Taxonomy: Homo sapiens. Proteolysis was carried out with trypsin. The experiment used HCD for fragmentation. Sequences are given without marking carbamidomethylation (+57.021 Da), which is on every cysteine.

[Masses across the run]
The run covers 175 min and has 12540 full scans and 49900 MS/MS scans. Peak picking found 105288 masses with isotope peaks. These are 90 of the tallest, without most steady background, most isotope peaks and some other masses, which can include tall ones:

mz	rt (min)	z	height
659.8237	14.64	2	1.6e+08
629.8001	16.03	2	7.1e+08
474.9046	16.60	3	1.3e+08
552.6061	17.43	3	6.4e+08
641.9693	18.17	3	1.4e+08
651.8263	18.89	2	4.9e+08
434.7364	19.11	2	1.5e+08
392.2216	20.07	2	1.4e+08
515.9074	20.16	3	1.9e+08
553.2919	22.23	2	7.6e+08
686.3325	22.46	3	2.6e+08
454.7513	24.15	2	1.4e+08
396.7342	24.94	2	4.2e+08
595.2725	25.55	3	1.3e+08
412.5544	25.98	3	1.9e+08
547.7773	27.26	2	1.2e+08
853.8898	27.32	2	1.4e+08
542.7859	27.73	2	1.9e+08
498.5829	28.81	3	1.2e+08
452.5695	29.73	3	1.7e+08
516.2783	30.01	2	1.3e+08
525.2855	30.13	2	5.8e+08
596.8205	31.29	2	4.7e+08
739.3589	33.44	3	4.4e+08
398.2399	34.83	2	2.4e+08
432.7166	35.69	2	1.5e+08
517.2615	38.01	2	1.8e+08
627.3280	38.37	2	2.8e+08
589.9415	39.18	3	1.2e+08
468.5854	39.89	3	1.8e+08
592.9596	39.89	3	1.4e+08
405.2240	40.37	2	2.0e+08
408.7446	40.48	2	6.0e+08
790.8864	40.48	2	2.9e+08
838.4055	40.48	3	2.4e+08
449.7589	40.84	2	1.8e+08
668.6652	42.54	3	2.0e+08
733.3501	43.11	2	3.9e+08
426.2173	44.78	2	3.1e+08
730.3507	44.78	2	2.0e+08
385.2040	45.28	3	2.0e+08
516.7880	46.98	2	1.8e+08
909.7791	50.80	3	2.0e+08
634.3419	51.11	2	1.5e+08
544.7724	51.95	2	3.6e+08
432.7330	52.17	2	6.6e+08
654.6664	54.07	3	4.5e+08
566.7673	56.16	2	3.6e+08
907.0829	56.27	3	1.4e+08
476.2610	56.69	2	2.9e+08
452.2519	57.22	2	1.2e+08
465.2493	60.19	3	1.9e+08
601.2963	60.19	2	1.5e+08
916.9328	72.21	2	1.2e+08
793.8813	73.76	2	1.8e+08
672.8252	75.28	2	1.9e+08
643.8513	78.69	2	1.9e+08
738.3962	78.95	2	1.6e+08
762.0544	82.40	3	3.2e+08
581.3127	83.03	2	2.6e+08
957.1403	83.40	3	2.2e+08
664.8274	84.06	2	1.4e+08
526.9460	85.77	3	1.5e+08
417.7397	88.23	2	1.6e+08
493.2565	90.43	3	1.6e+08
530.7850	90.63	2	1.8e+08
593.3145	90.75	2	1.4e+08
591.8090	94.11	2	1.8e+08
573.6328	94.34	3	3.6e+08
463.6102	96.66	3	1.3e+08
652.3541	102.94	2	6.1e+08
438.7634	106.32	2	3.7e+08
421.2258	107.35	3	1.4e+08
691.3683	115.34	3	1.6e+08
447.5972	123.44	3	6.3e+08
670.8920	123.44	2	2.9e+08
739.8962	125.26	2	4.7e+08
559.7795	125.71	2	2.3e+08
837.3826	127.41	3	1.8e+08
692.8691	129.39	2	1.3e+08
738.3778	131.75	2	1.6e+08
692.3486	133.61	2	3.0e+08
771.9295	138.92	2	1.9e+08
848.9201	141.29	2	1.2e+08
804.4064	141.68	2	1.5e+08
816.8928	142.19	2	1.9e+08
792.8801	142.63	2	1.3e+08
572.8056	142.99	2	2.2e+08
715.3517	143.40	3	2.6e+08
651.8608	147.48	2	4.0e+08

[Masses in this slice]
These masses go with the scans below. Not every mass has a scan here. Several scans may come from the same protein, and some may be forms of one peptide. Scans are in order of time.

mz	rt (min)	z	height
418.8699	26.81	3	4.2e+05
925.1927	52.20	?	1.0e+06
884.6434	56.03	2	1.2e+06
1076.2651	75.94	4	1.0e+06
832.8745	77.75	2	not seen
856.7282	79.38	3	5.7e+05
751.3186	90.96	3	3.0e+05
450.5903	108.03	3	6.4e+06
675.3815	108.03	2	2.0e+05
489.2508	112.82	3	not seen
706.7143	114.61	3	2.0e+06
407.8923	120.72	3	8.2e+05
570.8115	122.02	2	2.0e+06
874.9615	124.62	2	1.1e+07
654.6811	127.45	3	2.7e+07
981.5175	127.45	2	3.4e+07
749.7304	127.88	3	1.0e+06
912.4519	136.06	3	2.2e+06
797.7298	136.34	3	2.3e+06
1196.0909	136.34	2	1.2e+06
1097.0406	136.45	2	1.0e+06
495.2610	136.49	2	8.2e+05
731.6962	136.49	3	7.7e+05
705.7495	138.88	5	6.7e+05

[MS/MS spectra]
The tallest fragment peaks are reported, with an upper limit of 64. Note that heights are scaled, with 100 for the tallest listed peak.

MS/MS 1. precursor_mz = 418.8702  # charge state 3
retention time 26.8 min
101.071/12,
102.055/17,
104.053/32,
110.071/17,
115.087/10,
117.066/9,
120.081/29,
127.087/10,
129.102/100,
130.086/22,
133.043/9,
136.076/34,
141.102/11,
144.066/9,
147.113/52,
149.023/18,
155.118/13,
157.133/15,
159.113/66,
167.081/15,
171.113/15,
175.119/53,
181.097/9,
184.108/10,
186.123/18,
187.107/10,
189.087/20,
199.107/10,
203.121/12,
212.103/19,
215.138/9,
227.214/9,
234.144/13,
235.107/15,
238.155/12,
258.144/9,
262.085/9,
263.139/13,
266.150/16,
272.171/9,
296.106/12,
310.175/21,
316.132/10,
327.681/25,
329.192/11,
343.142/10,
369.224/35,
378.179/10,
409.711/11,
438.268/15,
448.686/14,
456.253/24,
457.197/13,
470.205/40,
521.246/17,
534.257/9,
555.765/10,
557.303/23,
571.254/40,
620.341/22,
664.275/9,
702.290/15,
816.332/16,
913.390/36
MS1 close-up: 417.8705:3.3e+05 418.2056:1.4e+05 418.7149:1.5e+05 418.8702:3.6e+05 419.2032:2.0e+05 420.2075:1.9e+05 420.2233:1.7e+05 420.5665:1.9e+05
Top candidate: NVKPNMTCYK
Reliability: 0.99
From: Methylmalonate-semialdehyde/malonate-semialdehyde dehydrogenase [acylating], mitochondrial (ALDH6A1, Q02252)
Interpreted peaks:
101.071/12 = ?,
102.055/17 = ?,
104.053/32 = imm M,
110.071/17 = ?,
115.087/10 = ?,
117.066/9 = ?,
120.081/29 = ?,
127.087/10 = ?,
129.102/100 = y1-H2O,
130.086/22 = y1-NH3,
133.043/9 = imm C(cam),
136.076/34 = imm Y,
141.102/11 = ?,
144.066/9 = ?,
147.113/52 = y1,
149.023/18 = ?,
155.118/13 = ?,
157.133/15 = ?,
159.113/66 = ?,
167.081/15 = ?,
171.113/15 = ?,
175.119/53 = ?,
181.097/9 = ?,
184.108/10 = ?,
186.123/18 = a2,
187.107/10 = ?,
189.087/20 = ?,
199.107/10 = ?,
203.121/12 = ?,
212.103/19 = ?,
215.138/9 = ?,
227.214/9 = ?,
234.144/13 = ?,
235.107/15 = ?,
238.155/12 = ?,
258.144/9 = ?,
262.085/9 = ?,
263.139/13 = ?,
266.150/16 = ?,
272.171/9 = ?,
296.106/12 = ?,
310.175/21 = y2,
316.132/10 = ?,
327.681/25 = ?,
329.192/11 = ?,
343.142/10 = internal-PNM,
369.224/35 = ?,
378.179/10 = ?,
409.711/11 = ?,
438.268/15 = ?,
448.686/14 = y7-NH3(2+),
456.253/24 = ?,
457.197/13 = y7(2+),
470.205/40 = y3,
521.246/17 = y8(2+),
534.257/9 = ?,
555.765/10 = ?,
557.303/23 = ?,
571.254/40 = y4,
620.341/22 = ?,
664.275/9 = ?,
702.290/15 = y5,
816.332/16 = y6,
913.390/36 = y7

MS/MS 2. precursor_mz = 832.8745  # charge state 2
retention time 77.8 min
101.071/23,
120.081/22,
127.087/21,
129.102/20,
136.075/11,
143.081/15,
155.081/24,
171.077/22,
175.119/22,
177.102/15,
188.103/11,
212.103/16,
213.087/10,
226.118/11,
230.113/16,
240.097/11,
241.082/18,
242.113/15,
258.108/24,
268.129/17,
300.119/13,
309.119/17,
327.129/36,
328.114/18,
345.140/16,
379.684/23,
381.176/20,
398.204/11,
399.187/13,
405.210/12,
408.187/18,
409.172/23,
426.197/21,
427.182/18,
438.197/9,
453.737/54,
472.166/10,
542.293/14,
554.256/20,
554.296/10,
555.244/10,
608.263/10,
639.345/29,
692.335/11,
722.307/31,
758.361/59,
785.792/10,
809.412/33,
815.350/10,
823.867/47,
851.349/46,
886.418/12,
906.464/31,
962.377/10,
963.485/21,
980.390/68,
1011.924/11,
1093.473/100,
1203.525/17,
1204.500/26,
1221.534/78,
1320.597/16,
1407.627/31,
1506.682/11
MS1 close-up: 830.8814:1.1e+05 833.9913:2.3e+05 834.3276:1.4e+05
Top candidate: QESVQLEENCLCR
Reliability: 0.99
From: Protein Wnt-6 (WNT6, Q9Y6F9)
Interpreted peaks:
101.071/23 = a1,
120.081/22 = ?,
127.087/21 = ?,
129.102/20 = ?,
136.075/11 = ?,
143.081/15 = ?,
155.081/24 = ?,
171.077/22 = ?,
175.119/22 = y1,
177.102/15 = ?,
188.103/11 = ?,
212.103/16 = ?,
213.087/10 = ?,
226.118/11 = ?,
230.113/16 = a2,
240.097/11 = b2-H2O,
241.082/18 = b2-NH3,
242.113/15 = ?,
258.108/24 = b2,
268.129/17 = ?,
300.119/13 = ?,
309.119/17 = ?,
327.129/36 = b3-H2O,
328.114/18 = b3-NH3,
345.140/16 = b3,
379.684/23 = ?,
381.176/20 = ?,
398.204/11 = ?,
399.187/13 = ?,
405.210/12 = ?,
408.187/18 = ?,
409.172/23 = ?,
426.197/21 = b4-H2O,
427.182/18 = b4-NH3,
438.197/9 = ?,
453.737/54 = ?,
472.166/10 = ?,
542.293/14 = ?,
554.256/20 = b5-H2O,
554.296/10 = ?,
555.244/10 = b5-NH3,
608.263/10 = y4,
639.345/29 = ?,
692.335/11 = ?,
722.307/31 = y5,
758.361/59 = ?,
785.792/10 = ?,
809.412/33 = ?,
815.350/10 = ?,
823.867/47 = precursor-H2O(2+),
851.349/46 = y6,
886.418/12 = ?,
906.464/31 = ?,
962.377/10 = y7-H2O,
963.485/21 = ?,
980.390/68 = y7,
1011.924/11 = ?,
1093.473/100 = y8,
1203.525/17 = y9-H2O,
1204.500/26 = y9-NH3,
1221.534/78 = y9,
1320.597/16 = y10,
1407.627/31 = y11,
1506.682/11 = ?

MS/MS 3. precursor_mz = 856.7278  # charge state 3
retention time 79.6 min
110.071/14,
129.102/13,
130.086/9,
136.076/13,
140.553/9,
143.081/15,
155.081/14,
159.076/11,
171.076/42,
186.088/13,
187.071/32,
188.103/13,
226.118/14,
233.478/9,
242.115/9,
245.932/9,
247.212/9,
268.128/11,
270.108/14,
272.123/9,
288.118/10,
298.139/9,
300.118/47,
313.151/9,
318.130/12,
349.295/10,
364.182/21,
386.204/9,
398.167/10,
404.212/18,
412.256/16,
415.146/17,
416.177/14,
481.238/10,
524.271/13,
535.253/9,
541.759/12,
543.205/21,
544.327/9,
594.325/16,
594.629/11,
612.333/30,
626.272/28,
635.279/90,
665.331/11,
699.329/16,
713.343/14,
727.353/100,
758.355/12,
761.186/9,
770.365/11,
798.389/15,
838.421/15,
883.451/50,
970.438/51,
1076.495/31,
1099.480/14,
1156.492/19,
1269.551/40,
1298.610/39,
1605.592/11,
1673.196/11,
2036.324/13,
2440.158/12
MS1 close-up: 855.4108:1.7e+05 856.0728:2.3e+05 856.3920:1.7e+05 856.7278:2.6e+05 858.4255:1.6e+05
Top candidate: unknown

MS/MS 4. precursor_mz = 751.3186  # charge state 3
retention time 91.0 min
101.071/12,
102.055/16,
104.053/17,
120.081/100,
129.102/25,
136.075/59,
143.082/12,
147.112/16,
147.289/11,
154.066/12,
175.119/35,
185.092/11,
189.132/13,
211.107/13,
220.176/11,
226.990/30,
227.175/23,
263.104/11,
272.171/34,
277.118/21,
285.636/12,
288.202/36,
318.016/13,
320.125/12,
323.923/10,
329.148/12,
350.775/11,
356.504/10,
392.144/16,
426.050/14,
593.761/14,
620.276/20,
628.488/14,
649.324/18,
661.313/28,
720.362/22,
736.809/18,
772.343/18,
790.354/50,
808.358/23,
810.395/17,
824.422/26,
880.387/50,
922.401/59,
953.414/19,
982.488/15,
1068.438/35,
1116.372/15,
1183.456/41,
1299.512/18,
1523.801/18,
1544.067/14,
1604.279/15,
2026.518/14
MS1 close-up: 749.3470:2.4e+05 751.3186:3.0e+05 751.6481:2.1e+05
Top candidate: FRGSGDTSNFDDYEEEDIR
Reliability: 0.99
From: cAMP-dependent protein kinase catalytic subunit beta (PRKACB, P22694)
Interpreted peaks:
101.071/12 = ?,
102.055/16 = imm E,
104.053/17 = ?,
120.081/100 = imm F,
129.102/25 = ?,
136.075/59 = imm Y,
143.082/12 = ?,
147.112/16 = ?,
147.289/11 = ?,
154.066/12 = ?,
175.119/35 = y1,
185.092/11 = ?,
189.132/13 = ?,
211.107/13 = ?,
220.176/11 = ?,
226.990/30 = ?,
227.175/23 = ?,
263.104/11 = ?,
272.171/34 = ?,
277.118/21 = ?,
285.636/12 = ?,
288.202/36 = y2,
318.016/13 = ?,
320.125/12 = ?,
323.923/10 = ?,
329.148/12 = ?,
350.775/11 = ?,
356.504/10 = ?,
392.144/16 = ?,
426.050/14 = ?,
593.761/14 = ?,
620.276/20 = b6,
628.488/14 = ?,
649.324/18 = ?,
661.313/28 = y5,
720.362/22 = ?,
736.809/18 = ?,
772.343/18 = y6-H2O,
790.354/50 = y6,
808.358/23 = b8,
810.395/17 = ?,
824.422/26 = ?,
880.387/50 = ?,
922.401/59 = b9,
953.414/19 = y7,
982.488/15 = ?,
1068.438/35 = y8,
1116.372/15 = ?,
1183.456/41 = y9,
1299.512/18 = b12,
1523.801/18 = ?,
1544.067/14 = ?,
1604.279/15 = ?,
2026.518/14 = ?

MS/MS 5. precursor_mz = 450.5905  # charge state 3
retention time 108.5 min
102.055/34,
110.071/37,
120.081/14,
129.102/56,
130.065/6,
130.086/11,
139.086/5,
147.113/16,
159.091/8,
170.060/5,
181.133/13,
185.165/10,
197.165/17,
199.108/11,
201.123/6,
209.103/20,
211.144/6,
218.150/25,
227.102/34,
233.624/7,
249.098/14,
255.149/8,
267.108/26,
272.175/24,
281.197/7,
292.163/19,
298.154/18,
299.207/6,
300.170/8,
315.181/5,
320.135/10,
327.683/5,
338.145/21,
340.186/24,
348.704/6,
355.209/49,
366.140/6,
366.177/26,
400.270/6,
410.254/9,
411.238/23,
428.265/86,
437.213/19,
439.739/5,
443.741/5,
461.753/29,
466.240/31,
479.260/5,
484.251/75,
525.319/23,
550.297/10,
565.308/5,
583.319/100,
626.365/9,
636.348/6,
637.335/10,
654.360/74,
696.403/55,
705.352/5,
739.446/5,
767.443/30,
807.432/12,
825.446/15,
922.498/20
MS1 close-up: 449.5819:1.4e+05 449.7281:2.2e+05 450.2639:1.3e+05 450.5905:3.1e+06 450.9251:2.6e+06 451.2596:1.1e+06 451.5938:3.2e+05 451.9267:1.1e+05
Top candidate: KWLPELVEHAK
Reliability: 0.99
From: Methylmalonate-semialdehyde/malonate-semialdehyde dehydrogenase [acylating], mitochondrial (ALDH6A1, Q02252)
Interpreted peaks:
102.055/34 = imm E,
110.071/37 = imm H,
120.081/14 = ?,
129.102/56 = y1-H2O,
130.065/6 = ?,
130.086/11 = y1-NH3,
139.086/5 = ?,
147.113/16 = y1,
159.091/8 = imm W,
170.060/5 = ?,
181.133/13 = ?,
185.165/10 = ?,
197.165/17 = ?,
199.108/11 = internal-PE-CO,
201.123/6 = y2-NH3,
209.103/20 = internal-HA,
211.144/6 = internal-LP,
218.150/25 = y2,
227.102/34 = internal-PE,
233.624/7 = y4-H2O(2+),
249.098/14 = internal-EH-H2O,
255.149/8 = ?,
267.108/26 = internal-EH,
272.175/24 = internal-WL-CO,
281.197/7 = ?,
292.163/19 = y5(2+),
298.154/18 = b2-NH3,
299.207/6 = ?,
300.170/8 = internal-WL,
315.181/5 = b2,
320.135/10 = internal-EHA-H2O,
327.683/5 = b5(2+),
338.145/21 = internal-EHA,
340.186/24 = internal-LPE,
348.704/6 = y6(2+),
355.209/49 = y3,
366.140/6 = ?,
366.177/26 = internal-VEH,
400.270/6 = a3,
410.254/9 = b3-H2O,
411.238/23 = b3-NH3,
428.265/86 = b3,
437.213/19 = internal-VEHA,
439.739/5 = ?,
443.741/5 = ?,
461.753/29 = y8(2+),
466.240/31 = y4-H2O,
479.260/5 = internal-LVEH,
484.251/75 = y4,
525.319/23 = b4,
550.297/10 = ?,
565.308/5 = y5-H2O,
583.319/100 = y5,
626.365/9 = a5,
636.348/6 = b5-H2O,
637.335/10 = b5-NH3,
654.360/74 = b5,
696.403/55 = y6,
705.352/5 = internal-PELVEH,
739.446/5 = a6,
767.443/30 = b6,
807.432/12 = y7-H2O,
825.446/15 = y7,
922.498/20 = y8

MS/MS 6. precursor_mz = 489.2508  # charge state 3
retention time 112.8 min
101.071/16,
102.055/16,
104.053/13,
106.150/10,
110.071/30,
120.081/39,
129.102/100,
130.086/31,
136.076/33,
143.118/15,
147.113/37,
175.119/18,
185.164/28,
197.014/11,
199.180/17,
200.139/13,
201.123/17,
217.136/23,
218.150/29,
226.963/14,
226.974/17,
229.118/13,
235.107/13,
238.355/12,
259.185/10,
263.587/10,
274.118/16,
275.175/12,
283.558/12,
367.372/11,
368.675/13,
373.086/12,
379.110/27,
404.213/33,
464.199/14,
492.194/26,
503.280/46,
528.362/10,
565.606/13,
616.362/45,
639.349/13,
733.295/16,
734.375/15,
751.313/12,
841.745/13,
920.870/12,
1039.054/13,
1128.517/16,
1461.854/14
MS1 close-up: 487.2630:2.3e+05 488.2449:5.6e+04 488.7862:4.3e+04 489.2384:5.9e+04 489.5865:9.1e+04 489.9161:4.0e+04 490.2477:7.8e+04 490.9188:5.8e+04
Top candidate: CM(+15.99)ALSTAVLVGEAK
Reliability: 0.99
From: Methylmalonate-semialdehyde/malonate-semialdehyde dehydrogenase [acylating], mitochondrial (ALDH6A1, Q02252)
Interpreted peaks:
101.071/16 = ?,
102.055/16 = imm E,
104.053/13 = imm M,
106.150/10 = ?,
110.071/30 = ?,
120.081/39 = ?,
129.102/100 = y1-H2O,
130.086/31 = y1-NH3,
136.076/33 = ?,
143.118/15 = ?,
147.113/37 = y1,
175.119/18 = ?,
185.164/28 = ?,
197.014/11 = ?,
199.180/17 = ?,
200.139/13 = y2-H2O,
201.123/17 = y2-NH3,
217.136/23 = ?,
218.150/29 = y2,
226.963/14 = ?,
226.974/17 = ?,
229.118/13 = ?,
235.107/13 = ?,
238.355/12 = ?,
259.185/10 = ?,
263.587/10 = ?,
274.118/16 = ?,
275.175/12 = ?,
283.558/12 = ?,
367.372/11 = ?,
368.675/13 = ?,
373.086/12 = ?,
379.110/27 = b3,
404.213/33 = y4,
464.199/14 = a4,
492.194/26 = b4,
503.280/46 = y5,
528.362/10 = ?,
565.606/13 = ?,
616.362/45 = y6,
639.349/13 = ?,
733.295/16 = b7-H2O,
734.375/15 = ?,
751.313/12 = b7,
841.745/13 = ?,
920.870/12 = ?,
1039.054/13 = ?,
1128.517/16 = ?,
1461.854/14 = ?

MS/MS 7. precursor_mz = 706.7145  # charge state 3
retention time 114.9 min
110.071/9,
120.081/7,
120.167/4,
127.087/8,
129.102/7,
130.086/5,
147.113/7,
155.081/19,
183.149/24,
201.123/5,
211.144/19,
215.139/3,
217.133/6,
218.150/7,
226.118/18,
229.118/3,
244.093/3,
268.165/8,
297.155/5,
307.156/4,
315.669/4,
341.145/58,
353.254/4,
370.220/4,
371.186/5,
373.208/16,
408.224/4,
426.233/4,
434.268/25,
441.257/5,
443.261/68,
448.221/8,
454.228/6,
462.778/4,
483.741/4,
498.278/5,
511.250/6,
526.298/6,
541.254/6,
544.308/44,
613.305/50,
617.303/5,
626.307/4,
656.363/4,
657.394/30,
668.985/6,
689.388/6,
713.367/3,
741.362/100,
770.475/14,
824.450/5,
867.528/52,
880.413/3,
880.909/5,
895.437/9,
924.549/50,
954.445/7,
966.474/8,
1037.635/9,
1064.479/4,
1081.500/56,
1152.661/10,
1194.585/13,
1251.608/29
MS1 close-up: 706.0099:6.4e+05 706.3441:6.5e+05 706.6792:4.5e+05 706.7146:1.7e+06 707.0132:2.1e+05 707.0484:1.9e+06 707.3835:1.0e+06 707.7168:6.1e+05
Top candidate: RVNAGDQPGADLGPLITPQAK
Reliability: 0.99
From: Methylmalonate-semialdehyde/malonate-semialdehyde dehydrogenase [acylating], mitochondrial (ALDH6A1, Q02252)
Interpreted peaks:
110.071/9 = ?,
120.081/7 = b2-NH3(2+),
120.167/4 = ?,
127.087/8 = internal-PG-CO,
129.102/7 = y1-H2O,
130.086/5 = y1-NH3,
147.113/7 = y1,
155.081/19 = internal-PG,
183.149/24 = internal-PL-CO,
201.123/5 = y2-NH3,
211.144/19 = internal-PL,
215.139/3 = internal-IT,
217.133/6 = ?,
218.150/7 = y2,
226.118/18 = internal-QP,
229.118/3 = internal-DL,
244.093/3 = internal-DQ,
268.165/8 = internal-LGP,
297.155/5 = internal-PQA,
307.156/4 = b6(2+),
315.669/4 = ?,
341.145/58 = internal-DQP,
353.254/4 = ?,
370.220/4 = b3,
371.186/5 = b7(2+),
373.208/16 = ?,
408.224/4 = ?,
426.233/4 = y4-NH3,
434.268/25 = y8(2+),
441.257/5 = b4,
443.261/68 = y4,
448.221/8 = b9(2+),
454.228/6 = internal-PGADL,
462.778/4 = y9(2+),
483.741/4 = b10(2+),
498.278/5 = b5,
511.250/6 = internal-PGADLG,
526.298/6 = y5-H2O,
541.254/6 = b11(2+),
544.308/44 = y5,
613.305/50 = b6,
617.303/5 = b13-H2O(2+),
626.307/4 = b13(2+),
656.363/4 = ?,
657.394/30 = y6,
668.985/6 = ?,
689.388/6 = y14(2+),
713.367/3 = a7,
741.362/100 = b7,
770.475/14 = y7,
824.450/5 = ?,
867.528/52 = y8,
880.413/3 = ?,
880.909/5 = ?,
895.437/9 = b9,
924.549/50 = y9,
954.445/7 = ?,
966.474/8 = b10,
1037.635/9 = y10,
1064.479/4 = b11-NH3,
1081.500/56 = b11,
1152.661/10 = y11,
1194.585/13 = b12,
1251.608/29 = b13

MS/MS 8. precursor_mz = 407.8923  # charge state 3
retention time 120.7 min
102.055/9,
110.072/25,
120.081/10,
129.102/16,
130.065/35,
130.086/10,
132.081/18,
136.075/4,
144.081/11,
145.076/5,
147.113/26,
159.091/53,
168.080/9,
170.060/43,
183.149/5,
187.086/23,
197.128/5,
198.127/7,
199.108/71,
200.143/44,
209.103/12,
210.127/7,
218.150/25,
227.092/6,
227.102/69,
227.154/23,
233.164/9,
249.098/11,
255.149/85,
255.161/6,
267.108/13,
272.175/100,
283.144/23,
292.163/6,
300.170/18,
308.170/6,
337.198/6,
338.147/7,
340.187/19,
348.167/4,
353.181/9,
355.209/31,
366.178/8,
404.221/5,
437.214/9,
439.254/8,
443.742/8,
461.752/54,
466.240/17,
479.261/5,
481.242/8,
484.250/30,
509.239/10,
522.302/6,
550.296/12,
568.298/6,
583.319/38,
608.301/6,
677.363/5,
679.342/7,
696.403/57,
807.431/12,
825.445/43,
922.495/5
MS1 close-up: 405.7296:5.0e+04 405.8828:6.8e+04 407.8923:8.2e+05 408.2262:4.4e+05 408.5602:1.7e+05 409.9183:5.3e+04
Relative to scan 5, the neutral mass is about 128.09 Da lighter. Shared peaks include scan 5's y3, y4, y5, y5(2+), y6, y7, y8 and y8(2+). Shifted by that mass: scan 5's b3 to 300.170 (b2 here).
Top candidate: WLPELVEHAK
Reliability: 0.99
From: Methylmalonate-semialdehyde/malonate-semialdehyde dehydrogenase [acylating], mitochondrial (ALDH6A1, Q02252)
Interpreted peaks:
102.055/9 = imm E,
110.072/25 = imm H,
120.081/10 = ?,
129.102/16 = y1-H2O,
130.065/35 = ?,
130.086/10 = y1-NH3,
132.081/18 = ?,
136.075/4 = ?,
144.081/11 = ?,
145.076/5 = ?,
147.113/26 = y1,
159.091/53 = imm W,
168.080/9 = ?,
170.060/43 = ?,
183.149/5 = ?,
187.086/23 = ?,
197.128/5 = ?,
198.127/7 = ?,
199.108/71 = internal-PE-CO,
200.143/44 = ?,
209.103/12 = internal-HA,
210.127/7 = ?,
218.150/25 = y2,
227.092/6 = ?,
227.102/69 = internal-PE,
227.154/23 = ?,
233.164/9 = ?,
249.098/11 = internal-EH-H2O,
255.149/85 = ?,
255.161/6 = ?,
267.108/13 = internal-EH,
272.175/100 = a2,
283.144/23 = ?,
292.163/6 = y5(2+),
300.170/18 = b2,
308.170/6 = y8(3+),
337.198/6 = y3-H2O,
338.147/7 = internal-EHA,
340.187/19 = internal-LPE,
348.167/4 = internal-VEH-H2O,
353.181/9 = ?,
355.209/31 = y3,
366.178/8 = internal-VEH,
404.221/5 = y7-H2O(2+),
437.214/9 = internal-VEHA,
439.254/8 = internal-PELV,
443.742/8 = ?,
461.752/54 = y8(2+),
466.240/17 = y4-H2O,
479.261/5 = internal-LVEH,
481.242/8 = ?,
484.250/30 = y4,
509.239/10 = ?,
522.302/6 = ?,
550.296/12 = ?,
568.298/6 = internal-PELVE,
583.319/38 = y5,
608.301/6 = ?,
677.363/5 = ?,
679.342/7 = ?,
696.403/57 = y6,
807.431/12 = y7-H2O,
825.445/43 = y7,
922.495/5 = y8

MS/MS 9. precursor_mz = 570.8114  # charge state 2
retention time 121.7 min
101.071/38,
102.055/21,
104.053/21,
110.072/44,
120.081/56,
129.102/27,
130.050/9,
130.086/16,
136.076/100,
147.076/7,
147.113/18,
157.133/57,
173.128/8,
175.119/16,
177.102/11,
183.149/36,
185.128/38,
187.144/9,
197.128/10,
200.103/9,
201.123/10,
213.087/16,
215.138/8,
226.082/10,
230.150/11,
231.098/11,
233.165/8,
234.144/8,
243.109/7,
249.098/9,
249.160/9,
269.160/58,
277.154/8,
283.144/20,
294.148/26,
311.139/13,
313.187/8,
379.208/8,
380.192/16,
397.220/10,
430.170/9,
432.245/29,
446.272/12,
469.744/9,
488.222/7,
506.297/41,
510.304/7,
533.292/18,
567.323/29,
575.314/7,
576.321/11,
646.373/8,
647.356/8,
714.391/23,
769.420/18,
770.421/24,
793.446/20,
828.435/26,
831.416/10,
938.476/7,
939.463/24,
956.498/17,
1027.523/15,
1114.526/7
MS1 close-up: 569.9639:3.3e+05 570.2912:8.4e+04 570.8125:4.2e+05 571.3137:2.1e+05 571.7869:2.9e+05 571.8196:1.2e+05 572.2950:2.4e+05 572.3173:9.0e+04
Top candidate: not identified

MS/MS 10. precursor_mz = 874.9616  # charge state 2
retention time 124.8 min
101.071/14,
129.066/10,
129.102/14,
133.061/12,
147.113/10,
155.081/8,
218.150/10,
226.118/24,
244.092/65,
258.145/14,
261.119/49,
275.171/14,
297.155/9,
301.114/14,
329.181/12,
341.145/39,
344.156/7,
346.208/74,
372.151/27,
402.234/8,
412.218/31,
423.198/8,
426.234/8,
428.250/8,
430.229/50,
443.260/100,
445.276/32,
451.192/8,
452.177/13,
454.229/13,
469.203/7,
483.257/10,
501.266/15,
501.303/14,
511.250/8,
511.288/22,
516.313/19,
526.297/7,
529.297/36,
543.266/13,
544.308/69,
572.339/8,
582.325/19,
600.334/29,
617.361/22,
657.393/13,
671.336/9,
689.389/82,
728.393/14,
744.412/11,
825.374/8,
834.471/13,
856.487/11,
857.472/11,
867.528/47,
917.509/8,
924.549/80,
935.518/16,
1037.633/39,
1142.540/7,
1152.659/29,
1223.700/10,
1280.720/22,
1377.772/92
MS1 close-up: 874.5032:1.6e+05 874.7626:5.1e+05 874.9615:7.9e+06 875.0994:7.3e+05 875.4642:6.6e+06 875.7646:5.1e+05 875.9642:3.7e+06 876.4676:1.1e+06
Against scan 7, the neutral mass is about 369.21 Da lighter. Recurring here: scan 7's y4, y5, y6, y8, y9, y10, y11 and y14(2+). Moved by the same mass: scan 7's b5 to 129.066 (b2 here), b6 to 244.092 (b3 here), b7 to 372.151 (b4 here), b12 to 825.374 (b9 here).
Top candidate: AGDQPGADLGPLITPQAK
Reliability: 0.99
From: Methylmalonate-semialdehyde/malonate-semialdehyde dehydrogenase [acylating], mitochondrial (ALDH6A1, Q02252)
Interpreted peaks:
101.071/14 = a2,
129.066/10 = b2,
129.102/14 = y1-H2O,
133.061/12 = ?,
147.113/10 = y1,
155.081/8 = internal-PG,
218.150/10 = y2,
226.118/24 = internal-QP,
244.092/65 = b3,
258.145/14 = ?,
261.119/49 = ?,
275.171/14 = ?,
297.155/9 = internal-PQA,
301.114/14 = internal-GDQ,
329.181/12 = y3-NH3,
341.145/39 = internal-DQP,
344.156/7 = a4,
346.208/74 = y3,
372.151/27 = b4,
402.234/8 = ?,
412.218/31 = ?,
423.198/8 = ?,
426.234/8 = y4-NH3,
428.250/8 = ?,
430.229/50 = ?,
443.260/100 = y4,
445.276/32 = ?,
451.192/8 = b5-H2O,
452.177/13 = b5-NH3,
454.229/13 = internal-PGADL,
469.203/7 = b5,
483.257/10 = ?,
501.266/15 = ?,
501.303/14 = ?,
511.250/8 = internal-PGADLG,
511.288/22 = ?,
516.313/19 = ?,
526.297/7 = y5-H2O,
529.297/36 = ?,
543.266/13 = ?,
544.308/69 = y5,
572.339/8 = ?,
582.325/19 = ?,
600.334/29 = ?,
617.361/22 = ?,
657.393/13 = y6,
671.336/9 = ?,
689.389/82 = y14(2+),
728.393/14 = ?,
744.412/11 = y15-H2O(2+),
825.374/8 = b9,
834.471/13 = ?,
856.487/11 = ?,
857.472/11 = ?,
867.528/47 = y8,
917.509/8 = ?,
924.549/80 = y9,
935.518/16 = ?,
1037.633/39 = y10,
1142.540/7 = ?,
1152.659/29 = y11,
1223.700/10 = y12,
1280.720/22 = y13,
1377.772/92 = y14

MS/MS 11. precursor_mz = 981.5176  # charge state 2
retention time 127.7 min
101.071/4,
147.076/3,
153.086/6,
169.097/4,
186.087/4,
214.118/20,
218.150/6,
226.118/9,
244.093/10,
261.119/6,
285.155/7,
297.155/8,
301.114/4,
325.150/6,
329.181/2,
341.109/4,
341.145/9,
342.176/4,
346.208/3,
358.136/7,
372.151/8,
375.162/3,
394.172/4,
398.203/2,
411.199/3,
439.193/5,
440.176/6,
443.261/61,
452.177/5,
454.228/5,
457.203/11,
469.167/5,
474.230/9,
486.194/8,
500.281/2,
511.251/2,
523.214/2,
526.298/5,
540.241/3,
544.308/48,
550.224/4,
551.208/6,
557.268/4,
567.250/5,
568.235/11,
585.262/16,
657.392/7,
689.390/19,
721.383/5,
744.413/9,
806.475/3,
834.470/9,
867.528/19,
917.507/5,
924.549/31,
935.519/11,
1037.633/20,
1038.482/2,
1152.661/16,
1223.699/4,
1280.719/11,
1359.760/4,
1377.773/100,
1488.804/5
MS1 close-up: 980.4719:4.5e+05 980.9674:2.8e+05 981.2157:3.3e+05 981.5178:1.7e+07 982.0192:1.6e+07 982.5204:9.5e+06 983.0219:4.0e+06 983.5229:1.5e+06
Against scan 7, the neutral mass is about 156.10 Da lighter. Recurring here: scan 7's y4, y5, y6, y8, y9, y10, y11 and y14(2+). Moved by the same mass: scan 7's b3 to 214.118 (b2 here), b4 to 285.155 (b3 here), b5 to 342.176 (b4 here), b6 to 457.203 (b5 here), b7 to 585.262 (b6 here).
Top candidate: VNAGDQPGADLGPLITPQAK
Reliability: 0.99
From: Methylmalonate-semialdehyde/malonate-semialdehyde dehydrogenase [acylating], mitochondrial (ALDH6A1, Q02252)
Interpreted peaks:
101.071/4 = imm Q,
147.076/3 = ?,
153.086/6 = ?,
169.097/4 = ?,
186.087/4 = internal-NA,
214.118/20 = b2,
218.150/6 = y2,
226.118/9 = internal-QP,
244.093/10 = internal-DQ,
261.119/6 = ?,
285.155/7 = b3,
297.155/8 = internal-PQA,
301.114/4 = internal-GDQ,
325.150/6 = b4-NH3,
329.181/2 = y3-NH3,
341.109/4 = ?,
341.145/9 = internal-DQP,
342.176/4 = b4,
346.208/3 = y3,
358.136/7 = internal-NAGD,
372.151/8 = internal-AGDQ,
375.162/3 = ?,
394.172/4 = ?,
398.203/2 = internal-TPQA,
411.199/3 = ?,
439.193/5 = b5-H2O,
440.176/6 = b5-NH3,
443.261/61 = y4,
452.177/5 = ?,
454.228/5 = internal-PGADL,
457.203/11 = b5,
469.167/5 = ?,
474.230/9 = ?,
486.194/8 = ?,
500.281/2 = ?,
511.251/2 = internal-PGADLG,
523.214/2 = ?,
526.298/5 = y5-H2O,
540.241/3 = ?,
544.308/48 = y5,
550.224/4 = ?,
551.208/6 = ?,
557.268/4 = a6,
567.250/5 = b6-H2O,
568.235/11 = b6-NH3,
585.262/16 = b6,
657.392/7 = y6,
689.390/19 = y14(2+),
721.383/5 = ?,
744.413/9 = y15-H2O(2+),
806.475/3 = ?,
834.470/9 = ?,
867.528/19 = y8,
917.507/5 = ?,
924.549/31 = y9,
935.519/11 = ?,
1037.633/20 = y10,
1038.482/2 = b11,
1152.661/16 = y11,
1223.699/4 = y12,
1280.719/11 = y13,
1359.760/4 = y14-H2O,
1377.773/100 = y14,
1488.804/5 = y15-NH3

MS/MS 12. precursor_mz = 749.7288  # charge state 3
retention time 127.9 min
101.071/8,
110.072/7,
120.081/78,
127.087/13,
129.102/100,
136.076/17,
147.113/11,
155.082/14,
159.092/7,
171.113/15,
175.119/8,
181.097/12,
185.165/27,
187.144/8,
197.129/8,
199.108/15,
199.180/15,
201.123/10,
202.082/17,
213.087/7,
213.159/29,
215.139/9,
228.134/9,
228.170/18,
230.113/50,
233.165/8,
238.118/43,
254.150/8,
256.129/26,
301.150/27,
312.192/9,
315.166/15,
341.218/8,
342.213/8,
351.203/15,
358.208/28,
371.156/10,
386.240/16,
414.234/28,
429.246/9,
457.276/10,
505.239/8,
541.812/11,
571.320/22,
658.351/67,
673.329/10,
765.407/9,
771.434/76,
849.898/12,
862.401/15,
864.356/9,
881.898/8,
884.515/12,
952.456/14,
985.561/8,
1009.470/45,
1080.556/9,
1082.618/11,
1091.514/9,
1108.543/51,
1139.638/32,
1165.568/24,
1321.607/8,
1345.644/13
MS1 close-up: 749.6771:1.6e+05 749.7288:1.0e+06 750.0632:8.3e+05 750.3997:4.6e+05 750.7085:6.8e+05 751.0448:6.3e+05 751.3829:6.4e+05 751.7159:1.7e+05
Top candidate: VKGYENGNFVGPTIISNVKPN
Reliability: 0.98
From: Methylmalonate-semialdehyde/malonate-semialdehyde dehydrogenase [acylating], mitochondrial (ALDH6A1, Q02252)
Interpreted peaks:
101.071/8 = ?,
110.072/7 = ?,
120.081/78 = imm F,
127.087/13 = internal-GP-CO,
129.102/100 = ?,
136.076/17 = imm Y,
147.113/11 = ?,
155.082/14 = internal-GP,
159.092/7 = ?,
171.113/15 = internal-PT-CO,
175.119/8 = ?,
181.097/12 = internal-PT-H2O,
185.165/27 = ?,
187.144/8 = internal-TI-CO,
197.129/8 = internal-TI-H2O,
199.108/15 = internal-PT,
199.180/15 = ?,
201.123/10 = internal-IS,
202.082/17 = internal-SN,
213.087/7 = y2-NH3,
213.159/29 = ?,
215.139/9 = internal-TI,
228.134/9 = ?,
228.170/18 = b2,
230.113/50 = y2,
233.165/8 = ?,
238.118/43 = internal-GPT-H2O,
254.150/8 = internal-VGP,
256.129/26 = internal-GPT,
301.150/27 = internal-SNV,
312.192/9 = internal-PTI,
315.166/15 = internal-ISN,
341.218/8 = ?,
342.213/8 = internal-NVK,
351.203/15 = ?,
358.208/28 = y3,
371.156/10 = ?,
386.240/16 = ?,
414.234/28 = internal-ISNV,
429.246/9 = internal-SNVK,
457.276/10 = y4,
505.239/8 = b9(2+),
541.812/11 = y10(2+),
571.320/22 = y5,
658.351/67 = y6,
673.329/10 = b6-H2O,
765.407/9 = ?,
771.434/76 = y7,
849.898/12 = ?,
862.401/15 = b8,
864.356/9 = ?,
881.898/8 = ?,
884.515/12 = y8,
952.456/14 = ?,
985.561/8 = y9,
1009.470/45 = b9,
1080.556/9 = ?,
1082.618/11 = y10,
1091.514/9 = b10-NH3,
1108.543/51 = b10,
1139.638/32 = y11,
1165.568/24 = b11,
1321.607/8 = ?,
1345.644/13 = b13-H2O

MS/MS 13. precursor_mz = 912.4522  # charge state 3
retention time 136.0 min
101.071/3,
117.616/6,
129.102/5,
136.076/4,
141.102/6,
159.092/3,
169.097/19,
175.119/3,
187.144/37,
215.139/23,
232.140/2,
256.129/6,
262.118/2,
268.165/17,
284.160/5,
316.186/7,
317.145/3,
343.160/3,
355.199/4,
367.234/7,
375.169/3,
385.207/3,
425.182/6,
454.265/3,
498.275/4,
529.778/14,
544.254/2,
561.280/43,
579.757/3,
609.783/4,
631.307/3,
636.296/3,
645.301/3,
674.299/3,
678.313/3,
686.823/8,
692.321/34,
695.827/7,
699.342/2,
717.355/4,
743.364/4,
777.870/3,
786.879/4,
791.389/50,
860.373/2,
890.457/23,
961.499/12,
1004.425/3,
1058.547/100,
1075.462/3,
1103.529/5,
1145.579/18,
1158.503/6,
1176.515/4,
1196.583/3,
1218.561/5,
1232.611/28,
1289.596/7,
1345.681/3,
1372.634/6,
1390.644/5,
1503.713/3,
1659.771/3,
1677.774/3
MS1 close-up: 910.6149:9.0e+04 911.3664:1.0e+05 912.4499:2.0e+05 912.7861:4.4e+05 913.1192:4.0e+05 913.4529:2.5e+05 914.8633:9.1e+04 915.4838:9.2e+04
Top candidate: TITSQWKEEDATLSSPAVVMPTMGR
Reliability: 0.99
From: Methylmalonate-semialdehyde/malonate-semialdehyde dehydrogenase [acylating], mitochondrial (ALDH6A1, Q02252)
Interpreted peaks:
101.071/3 = imm Q,
117.616/6 = ?,
129.102/5 = ?,
136.076/4 = ?,
141.102/6 = internal-PA-CO,
159.092/3 = imm W,
169.097/19 = internal-PA,
175.119/3 = y1,
187.144/37 = a2,
215.139/23 = b2,
232.140/2 = y2,
256.129/6 = internal-SPA,
262.118/2 = ?,
268.165/17 = internal-PAV,
284.160/5 = ?,
316.186/7 = b3,
317.145/3 = internal-TSQ,
343.160/3 = internal-SSPA,
355.199/4 = internal-SPAV,
367.234/7 = internal-PAVV,
375.169/3 = ?,
385.207/3 = b4-H2O,
425.182/6 = ?,
454.265/3 = ?,
498.275/4 = internal-PAVVM,
529.778/14 = y10(2+),
544.254/2 = y5-NH3,
561.280/43 = y5,
579.757/3 = ?,
609.783/4 = b10(2+),
631.307/3 = ?,
636.296/3 = b11-H2O(2+),
645.301/3 = b11(2+),
674.299/3 = ?,
678.313/3 = ?,
686.823/8 = b12-H2O(2+),
692.321/34 = y6,
695.827/7 = b12(2+),
699.342/2 = b6-H2O,
717.355/4 = b6,
743.364/4 = b13-H2O(2+),
777.870/3 = ?,
786.879/4 = b14-H2O(2+),
791.389/50 = y7,
860.373/2 = ?,
890.457/23 = y8,
961.499/12 = y9,
1004.425/3 = ?,
1058.547/100 = y10,
1075.462/3 = ?,
1103.529/5 = b9,
1145.579/18 = y11,
1158.503/6 = ?,
1176.515/4 = ?,
1196.583/3 = ?,
1218.561/5 = b10,
1232.611/28 = y12,
1289.596/7 = b11,
1345.681/3 = ?,
1372.634/6 = b12-H2O,
1390.644/5 = b12,
1503.713/3 = ?,
1659.771/3 = b15-H2O,
1677.774/3 = ?

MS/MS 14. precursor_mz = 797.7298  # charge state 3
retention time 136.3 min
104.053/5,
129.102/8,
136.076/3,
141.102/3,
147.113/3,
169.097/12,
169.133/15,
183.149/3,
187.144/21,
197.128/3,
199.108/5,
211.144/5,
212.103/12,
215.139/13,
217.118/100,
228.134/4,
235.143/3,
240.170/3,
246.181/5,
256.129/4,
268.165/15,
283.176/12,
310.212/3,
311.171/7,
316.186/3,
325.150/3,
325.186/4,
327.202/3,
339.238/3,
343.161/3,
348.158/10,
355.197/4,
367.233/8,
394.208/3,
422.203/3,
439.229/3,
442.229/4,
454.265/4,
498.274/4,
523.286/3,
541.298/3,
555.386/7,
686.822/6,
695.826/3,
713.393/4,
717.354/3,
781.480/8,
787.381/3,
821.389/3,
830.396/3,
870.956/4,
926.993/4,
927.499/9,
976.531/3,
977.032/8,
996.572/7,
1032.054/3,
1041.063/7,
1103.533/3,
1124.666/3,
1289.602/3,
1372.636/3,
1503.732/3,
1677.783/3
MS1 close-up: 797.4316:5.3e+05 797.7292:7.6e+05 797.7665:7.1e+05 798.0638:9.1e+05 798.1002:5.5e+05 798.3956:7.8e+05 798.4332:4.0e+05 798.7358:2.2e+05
Against scan 13, the neutral mass is about 344.17 Da lighter. Shared peaks include that scan's b2, b3, b6, b9, b11 and b12(2+). Moved by the same mass: scan 13's y5 to 217.118 (y2 here), y6 to 348.158 (y3 here).
Top candidate: TITSQWKEEDATLSSPAVVMPT
Reliability: 0.90
From: Methylmalonate-semialdehyde/malonate-semialdehyde dehydrogenase [acylating], mitochondrial (ALDH6A1, Q02252)
Interpreted peaks:
104.053/5 = imm M,
129.102/8 = ?,
136.076/3 = ?,
141.102/3 = internal-PA-CO,
147.113/3 = ?,
169.097/12 = internal-PA,
169.133/15 = ?,
183.149/3 = ?,
187.144/21 = a2,
197.128/3 = b2-H2O,
199.108/5 = y2-H2O,
211.144/5 = ?,
212.103/12 = ?,
215.139/13 = b2,
217.118/100 = y2,
228.134/4 = ?,
235.143/3 = ?,
240.170/3 = ?,
246.181/5 = ?,
256.129/4 = internal-SPA,
268.165/15 = internal-PAV,
283.176/12 = ?,
310.212/3 = ?,
311.171/7 = ?,
316.186/3 = b3,
325.150/3 = ?,
325.186/4 = ?,
327.202/3 = ?,
339.238/3 = ?,
343.161/3 = internal-SSPA,
348.158/10 = y3,
355.197/4 = internal-SPAV,
367.233/8 = internal-PAVV,
394.208/3 = ?,
422.203/3 = ?,
439.229/3 = ?,
442.229/4 = ?,
454.265/4 = ?,
498.274/4 = internal-PAVVM,
523.286/3 = ?,
541.298/3 = ?,
555.386/7 = ?,
686.822/6 = b12-H2O(2+),
695.826/3 = b12(2+),
713.393/4 = ?,
717.354/3 = b6,
781.480/8 = ?,
787.381/3 = ?,
821.389/3 = ?,
830.396/3 = b15-H2O(2+),
870.956/4 = ?,
926.993/4 = ?,
927.499/9 = ?,
976.531/3 = ?,
977.032/8 = ?,
996.572/7 = ?,
1032.054/3 = ?,
1041.063/7 = ?,
1103.533/3 = b9,
1124.666/3 = ?,
1289.602/3 = b11,
1372.636/3 = b12-H2O,
1503.732/3 = b13,
1677.783/3 = b15

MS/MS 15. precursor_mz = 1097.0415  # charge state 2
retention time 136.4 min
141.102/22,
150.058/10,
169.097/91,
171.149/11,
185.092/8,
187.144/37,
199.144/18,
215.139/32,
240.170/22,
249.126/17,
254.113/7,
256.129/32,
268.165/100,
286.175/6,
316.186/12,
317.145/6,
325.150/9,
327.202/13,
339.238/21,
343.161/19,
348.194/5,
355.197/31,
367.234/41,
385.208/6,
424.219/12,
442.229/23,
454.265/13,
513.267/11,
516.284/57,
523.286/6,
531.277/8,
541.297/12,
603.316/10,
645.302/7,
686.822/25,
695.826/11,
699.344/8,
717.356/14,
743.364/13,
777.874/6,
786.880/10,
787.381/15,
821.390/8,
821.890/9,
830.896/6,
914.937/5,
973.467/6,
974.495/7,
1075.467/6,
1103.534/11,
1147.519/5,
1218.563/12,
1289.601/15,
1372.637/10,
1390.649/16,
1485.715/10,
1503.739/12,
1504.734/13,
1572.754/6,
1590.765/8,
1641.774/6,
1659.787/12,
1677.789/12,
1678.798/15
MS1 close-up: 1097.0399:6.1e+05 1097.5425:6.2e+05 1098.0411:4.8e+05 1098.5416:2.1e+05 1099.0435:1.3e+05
Relative to scan 14, this peptide measures about 198.10 Da lighter. Shared peaks include scan 14's b2, b3, b6, b9, b11, b12(2+), b13 and b15. Moved by the same mass: that scan's y3 to 150.058 (y1 here).
Top candidate: TITSQWKEEDATLSSPAVVM
Reliability: 0.99
From: Methylmalonate-semialdehyde/malonate-semialdehyde dehydrogenase [acylating], mitochondrial (ALDH6A1, Q02252)
Interpreted peaks:
141.102/22 = internal-PA-CO,
150.058/10 = y1,
169.097/91 = internal-PA,
171.149/11 = internal-VV-CO,
185.092/8 = internal-SP,
187.144/37 = a2,
199.144/18 = internal-VV,
215.139/32 = b2,
240.170/22 = ?,
249.126/17 = y2,
254.113/7 = ?,
256.129/32 = internal-SPA,
268.165/100 = internal-PAV,
286.175/6 = internal-ATL,
316.186/12 = b3,
317.145/6 = internal-TSQ,
325.150/9 = ?,
327.202/13 = ?,
339.238/21 = ?,
343.161/19 = internal-SSPA,
348.194/5 = y3,
355.197/31 = internal-SPAV,
367.234/41 = internal-PAVV,
385.208/6 = b4-H2O,
424.219/12 = ?,
442.229/23 = ?,
454.265/13 = ?,
513.267/11 = b5-H2O,
516.284/57 = y5,
523.286/6 = ?,
531.277/8 = b5,
541.297/12 = ?,
603.316/10 = y6,
645.302/7 = b11(2+),
686.822/25 = b12-H2O(2+),
695.826/11 = b12(2+),
699.344/8 = b6-H2O,
717.356/14 = b6,
743.364/13 = b13-H2O(2+),
777.874/6 = ?,
786.880/10 = b14-H2O(2+),
787.381/15 = b14-H2O(2+) 13C,
821.390/8 = ?,
821.890/9 = ?,
830.896/6 = b15-NH3(2+),
914.937/5 = b17-NH3(2+),
973.467/6 = ?,
974.495/7 = b8,
1075.467/6 = ?,
1103.534/11 = b9,
1147.519/5 = ?,
1218.563/12 = b10,
1289.601/15 = b11,
1372.637/10 = b12-H2O,
1390.649/16 = b12,
1485.715/10 = b13-H2O,
1503.739/12 = b13,
1504.734/13 = b13 13C,
1572.754/6 = b14-H2O,
1590.765/8 = b14,
1641.774/6 = ?,
1659.787/12 = b15-H2O,
1677.789/12 = b15,
1678.798/15 = b15 13C

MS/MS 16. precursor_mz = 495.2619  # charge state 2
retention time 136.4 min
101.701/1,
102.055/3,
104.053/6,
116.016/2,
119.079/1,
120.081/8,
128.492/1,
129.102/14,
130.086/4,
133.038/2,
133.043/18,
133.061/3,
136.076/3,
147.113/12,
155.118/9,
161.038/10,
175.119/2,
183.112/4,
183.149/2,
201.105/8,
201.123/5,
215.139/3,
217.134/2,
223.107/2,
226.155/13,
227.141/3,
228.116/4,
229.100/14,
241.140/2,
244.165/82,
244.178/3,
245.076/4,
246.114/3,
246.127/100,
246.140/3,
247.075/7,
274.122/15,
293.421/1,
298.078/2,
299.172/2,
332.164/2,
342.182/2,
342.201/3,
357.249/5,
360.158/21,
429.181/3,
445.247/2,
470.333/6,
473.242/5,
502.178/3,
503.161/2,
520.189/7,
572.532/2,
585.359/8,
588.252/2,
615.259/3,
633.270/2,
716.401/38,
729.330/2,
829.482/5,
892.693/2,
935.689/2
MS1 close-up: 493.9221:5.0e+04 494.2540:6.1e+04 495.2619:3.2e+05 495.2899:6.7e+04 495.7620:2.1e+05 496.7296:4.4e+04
Top candidate: CIMDLLPK
Reliability: 0.99
From: Protein phosphatase Mn(2+)-dependent 1K (PPM1K, Q8N3J5)
Interpreted peaks:
101.701/1 = ?,
102.055/3 = ?,
104.053/6 = imm M,
116.016/2 = ?,
119.079/1 = ?,
120.081/8 = ?,
128.492/1 = ?,
129.102/14 = y1-H2O,
130.086/4 = y1-NH3,
133.038/2 = ?,
133.043/18 = a1,
133.061/3 = ?,
136.076/3 = ?,
147.113/12 = y1,
155.118/9 = ?,
161.038/10 = ?,
175.119/2 = ?,
183.112/4 = ?,
183.149/2 = ?,
201.105/8 = ?,
201.123/5 = ?,
215.139/3 = ?,
217.134/2 = ?,
223.107/2 = ?,
226.155/13 = y2-H2O,
227.141/3 = y2-NH3,
228.116/4 = ?,
229.100/14 = ?,
241.140/2 = ?,
244.165/82 = y2,
244.178/3 = ?,
245.076/4 = ?,
246.114/3 = ?,
246.127/100 = a2,
246.140/3 = ?,
247.075/7 = internal-MD,
274.122/15 = b2,
293.421/1 = ?,
298.078/2 = ?,
299.172/2 = ?,
332.164/2 = ?,
342.182/2 = ?,
342.201/3 = internal-DLL,
357.249/5 = y3,
360.158/21 = internal-IMD,
429.181/3 = ?,
445.247/2 = ?,
470.333/6 = y4,
473.242/5 = internal-IMDL,
502.178/3 = b4-H2O,
503.161/2 = ?,
520.189/7 = b4,
572.532/2 = ?,
585.359/8 = y5,
588.252/2 = ?,
615.259/3 = b5-H2O,
633.270/2 = b5,
716.401/38 = y6,
729.330/2 = ?,
829.482/5 = y7,
892.693/2 = ?,
935.689/2 = ?

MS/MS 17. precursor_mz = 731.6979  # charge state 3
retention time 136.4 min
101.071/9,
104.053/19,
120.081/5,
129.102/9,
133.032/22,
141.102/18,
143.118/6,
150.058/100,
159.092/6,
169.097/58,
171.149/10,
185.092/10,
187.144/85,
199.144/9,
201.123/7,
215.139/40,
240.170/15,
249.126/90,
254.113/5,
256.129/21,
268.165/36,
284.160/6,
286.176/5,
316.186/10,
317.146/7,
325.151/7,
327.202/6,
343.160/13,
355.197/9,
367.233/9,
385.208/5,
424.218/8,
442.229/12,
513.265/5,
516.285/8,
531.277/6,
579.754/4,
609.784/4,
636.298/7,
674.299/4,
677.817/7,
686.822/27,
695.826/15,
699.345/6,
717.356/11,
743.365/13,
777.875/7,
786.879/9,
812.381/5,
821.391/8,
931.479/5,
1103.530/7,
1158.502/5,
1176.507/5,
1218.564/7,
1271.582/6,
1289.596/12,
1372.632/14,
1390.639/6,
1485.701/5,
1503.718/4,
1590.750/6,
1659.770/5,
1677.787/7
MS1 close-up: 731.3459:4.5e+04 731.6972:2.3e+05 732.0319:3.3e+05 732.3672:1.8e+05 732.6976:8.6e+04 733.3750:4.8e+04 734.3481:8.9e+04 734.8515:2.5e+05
Same neutral mass as scan 15, in a different charge state and at about the same time. Shared peaks include scan 15's b12, b12(2+), b13, b14, b15, y1, y2 and y5.
Top candidate: TITSQWKEEDATLSSPAVVM
Reliability: 0.99
From: Methylmalonate-semialdehyde/malonate-semialdehyde dehydrogenase [acylating], mitochondrial (ALDH6A1, Q02252)
Interpreted peaks:
101.071/9 = imm Q,
104.053/19 = imm M,
120.081/5 = ?,
129.102/9 = ?,
133.032/22 = ?,
141.102/18 = internal-PA-CO,
143.118/6 = ?,
150.058/100 = y1,
159.092/6 = imm W,
169.097/58 = internal-PA,
171.149/10 = internal-VV-CO,
185.092/10 = internal-SP,
187.144/85 = a2,
199.144/9 = internal-VV,
201.123/7 = internal-LS,
215.139/40 = b2,
240.170/15 = ?,
249.126/90 = y2,
254.113/5 = ?,
256.129/21 = internal-SPA,
268.165/36 = internal-PAV,
284.160/6 = ?,
286.176/5 = internal-ATL,
316.186/10 = b3,
317.146/7 = internal-TSQ,
325.151/7 = ?,
327.202/6 = ?,
343.160/13 = internal-SSPA,
355.197/9 = internal-SPAV,
367.233/9 = internal-PAVV,
385.208/5 = b4-H2O,
424.218/8 = ?,
442.229/12 = ?,
513.265/5 = b5-H2O,
516.285/8 = y5,
531.277/6 = b5,
579.754/4 = ?,
609.784/4 = b10(2+),
636.298/7 = b11-H2O(2+),
674.299/4 = ?,
677.817/7 = ?,
686.822/27 = b12-H2O(2+),
695.826/15 = b12(2+),
699.345/6 = b6-H2O,
717.356/11 = b6,
743.365/13 = b13-H2O(2+),
777.875/7 = ?,
786.879/9 = b14-H2O(2+),
812.381/5 = ?,
821.391/8 = ?,
931.479/5 = ?,
1103.530/7 = b9,
1158.502/5 = ?,
1176.507/5 = ?,
1218.564/7 = b10,
1271.582/6 = b11-H2O,
1289.596/12 = b11,
1372.632/14 = b12-H2O,
1390.639/6 = b12,
1485.701/5 = ?,
1503.718/4 = b13,
1590.750/6 = b14,
1659.770/5 = b15-H2O,
1677.787/7 = b15

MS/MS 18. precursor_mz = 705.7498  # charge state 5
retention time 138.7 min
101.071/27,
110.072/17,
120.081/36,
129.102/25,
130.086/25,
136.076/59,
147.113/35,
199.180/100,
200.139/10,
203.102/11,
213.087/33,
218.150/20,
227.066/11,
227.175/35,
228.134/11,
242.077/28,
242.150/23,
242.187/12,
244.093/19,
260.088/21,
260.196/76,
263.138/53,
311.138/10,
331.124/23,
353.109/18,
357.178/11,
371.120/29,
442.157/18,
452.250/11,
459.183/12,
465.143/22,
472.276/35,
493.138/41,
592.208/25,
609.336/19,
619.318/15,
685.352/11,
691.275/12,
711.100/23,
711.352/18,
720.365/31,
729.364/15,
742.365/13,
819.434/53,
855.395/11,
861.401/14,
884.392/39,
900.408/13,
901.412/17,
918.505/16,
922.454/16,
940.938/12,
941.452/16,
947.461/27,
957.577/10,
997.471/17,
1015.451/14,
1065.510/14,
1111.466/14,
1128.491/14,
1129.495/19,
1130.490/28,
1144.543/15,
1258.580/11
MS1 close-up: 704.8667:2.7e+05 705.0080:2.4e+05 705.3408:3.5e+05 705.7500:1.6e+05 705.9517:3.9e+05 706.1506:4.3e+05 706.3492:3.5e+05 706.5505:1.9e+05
Top candidate: LLQDSGAPDGTLNIIHGQHEAVNFICDHPDIK
Reliability: 0.90
From: Methylmalonate-semialdehyde/malonate-semialdehyde dehydrogenase [acylating], mitochondrial (ALDH6A1, Q02252)
Interpreted peaks:
101.071/27 = imm Q,
110.072/17 = imm H,
120.081/36 = imm F,
129.102/25 = y1-H2O,
130.086/25 = y1-NH3,
136.076/59 = ?,
147.113/35 = y1,
199.180/100 = a2,
200.139/10 = ?,
203.102/11 = ?,
213.087/33 = ?,
218.150/20 = ?,
227.066/11 = ?,
227.175/35 = b2,
228.134/11 = ?,
242.077/28 = internal-DSG-H2O,
242.150/23 = ?,
242.187/12 = y2-H2O,
244.093/19 = ?,
260.088/21 = internal-DSG,
260.196/76 = y2,
263.138/53 = ?,
311.138/10 = ?,
331.124/23 = internal-QDS,
353.109/18 = ?,
357.178/11 = internal-LQD,
371.120/29 = ?,
442.157/18 = ?,
452.250/11 = b4-H2O,
459.183/12 = ?,
465.143/22 = ?,
472.276/35 = y4,
493.138/41 = ?,
592.208/25 = ?,
609.336/19 = y5,
619.318/15 = ?,
685.352/11 = b7,
691.275/12 = ?,
711.100/23 = ?,
711.352/18 = ?,
720.365/31 = ?,
729.364/15 = ?,
742.365/13 = ?,
819.434/53 = ?,
855.395/11 = ?,
861.401/14 = ?,
884.392/39 = y7,
900.408/13 = ?,
901.412/17 = ?,
918.505/16 = ?,
922.454/16 = ?,
940.938/12 = ?,
941.452/16 = ?,
947.461/27 = y25(3+),
957.577/10 = ?,
997.471/17 = y8,
1015.451/14 = ?,
1065.510/14 = y18(2+),
1111.466/14 = ?,
1128.491/14 = ?,
1129.495/19 = ?,
1130.490/28 = ?,
1144.543/15 = y9,
1258.580/11 = y10

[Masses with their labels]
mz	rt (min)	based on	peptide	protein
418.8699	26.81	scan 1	NVKPNMTCYK	ALDH6A1
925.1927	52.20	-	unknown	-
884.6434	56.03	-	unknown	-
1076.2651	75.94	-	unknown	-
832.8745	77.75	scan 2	QESVQLEENCLCR	WNT6
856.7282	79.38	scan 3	unknown	-
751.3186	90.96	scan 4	FRGSGDTSNFDDYEEEDIR	PRKACB
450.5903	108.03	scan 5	KWLPELVEHAK	ALDH6A1
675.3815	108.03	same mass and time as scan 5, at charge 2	KWLPELVEHAK	ALDH6A1
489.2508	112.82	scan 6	CM(+15.99)ALSTAVLVGEAK	ALDH6A1
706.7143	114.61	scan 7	RVNAGDQPGADLGPLITPQAK	ALDH6A1
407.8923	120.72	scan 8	WLPELVEHAK	ALDH6A1
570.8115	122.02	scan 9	unknown	-
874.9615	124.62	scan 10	AGDQPGADLGPLITPQAK	ALDH6A1
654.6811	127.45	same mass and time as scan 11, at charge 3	VNAGDQPGADLGPLITPQAK	ALDH6A1
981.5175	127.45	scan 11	VNAGDQPGADLGPLITPQAK	ALDH6A1
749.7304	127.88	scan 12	VKGYENGNFVGPTIISNVKPN	ALDH6A1
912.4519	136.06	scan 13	TITSQWKEEDATLSSPAVVMPTMGR	ALDH6A1
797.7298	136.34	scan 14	TITSQWKEEDATLSSPAVVMPT	ALDH6A1
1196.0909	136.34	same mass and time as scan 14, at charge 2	TITSQWKEEDATLSSPAVVMPT	ALDH6A1
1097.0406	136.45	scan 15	TITSQWKEEDATLSSPAVVM	ALDH6A1
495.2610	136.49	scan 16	CIMDLLPK	PPM1K
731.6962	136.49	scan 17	TITSQWKEEDATLSSPAVVM	ALDH6A1
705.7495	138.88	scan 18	LLQDSGAPDGTLNIIHGQHEAVNFICDHPDIK	ALDH6A1

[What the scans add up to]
- Scans 1, 5, 6, 7, 8, 10, 11, 12, 13, 14, 15, 17 and 18: 12 peptides of Methylmalonate-semialdehyde/malonate-semialdehyde dehydrogenase [acylating], mitochondrial (ALDH6A1, Q02252). These scans cover residues 224-255, 317-341, 344-364, 390-415 and 511-535 of its 535 residues.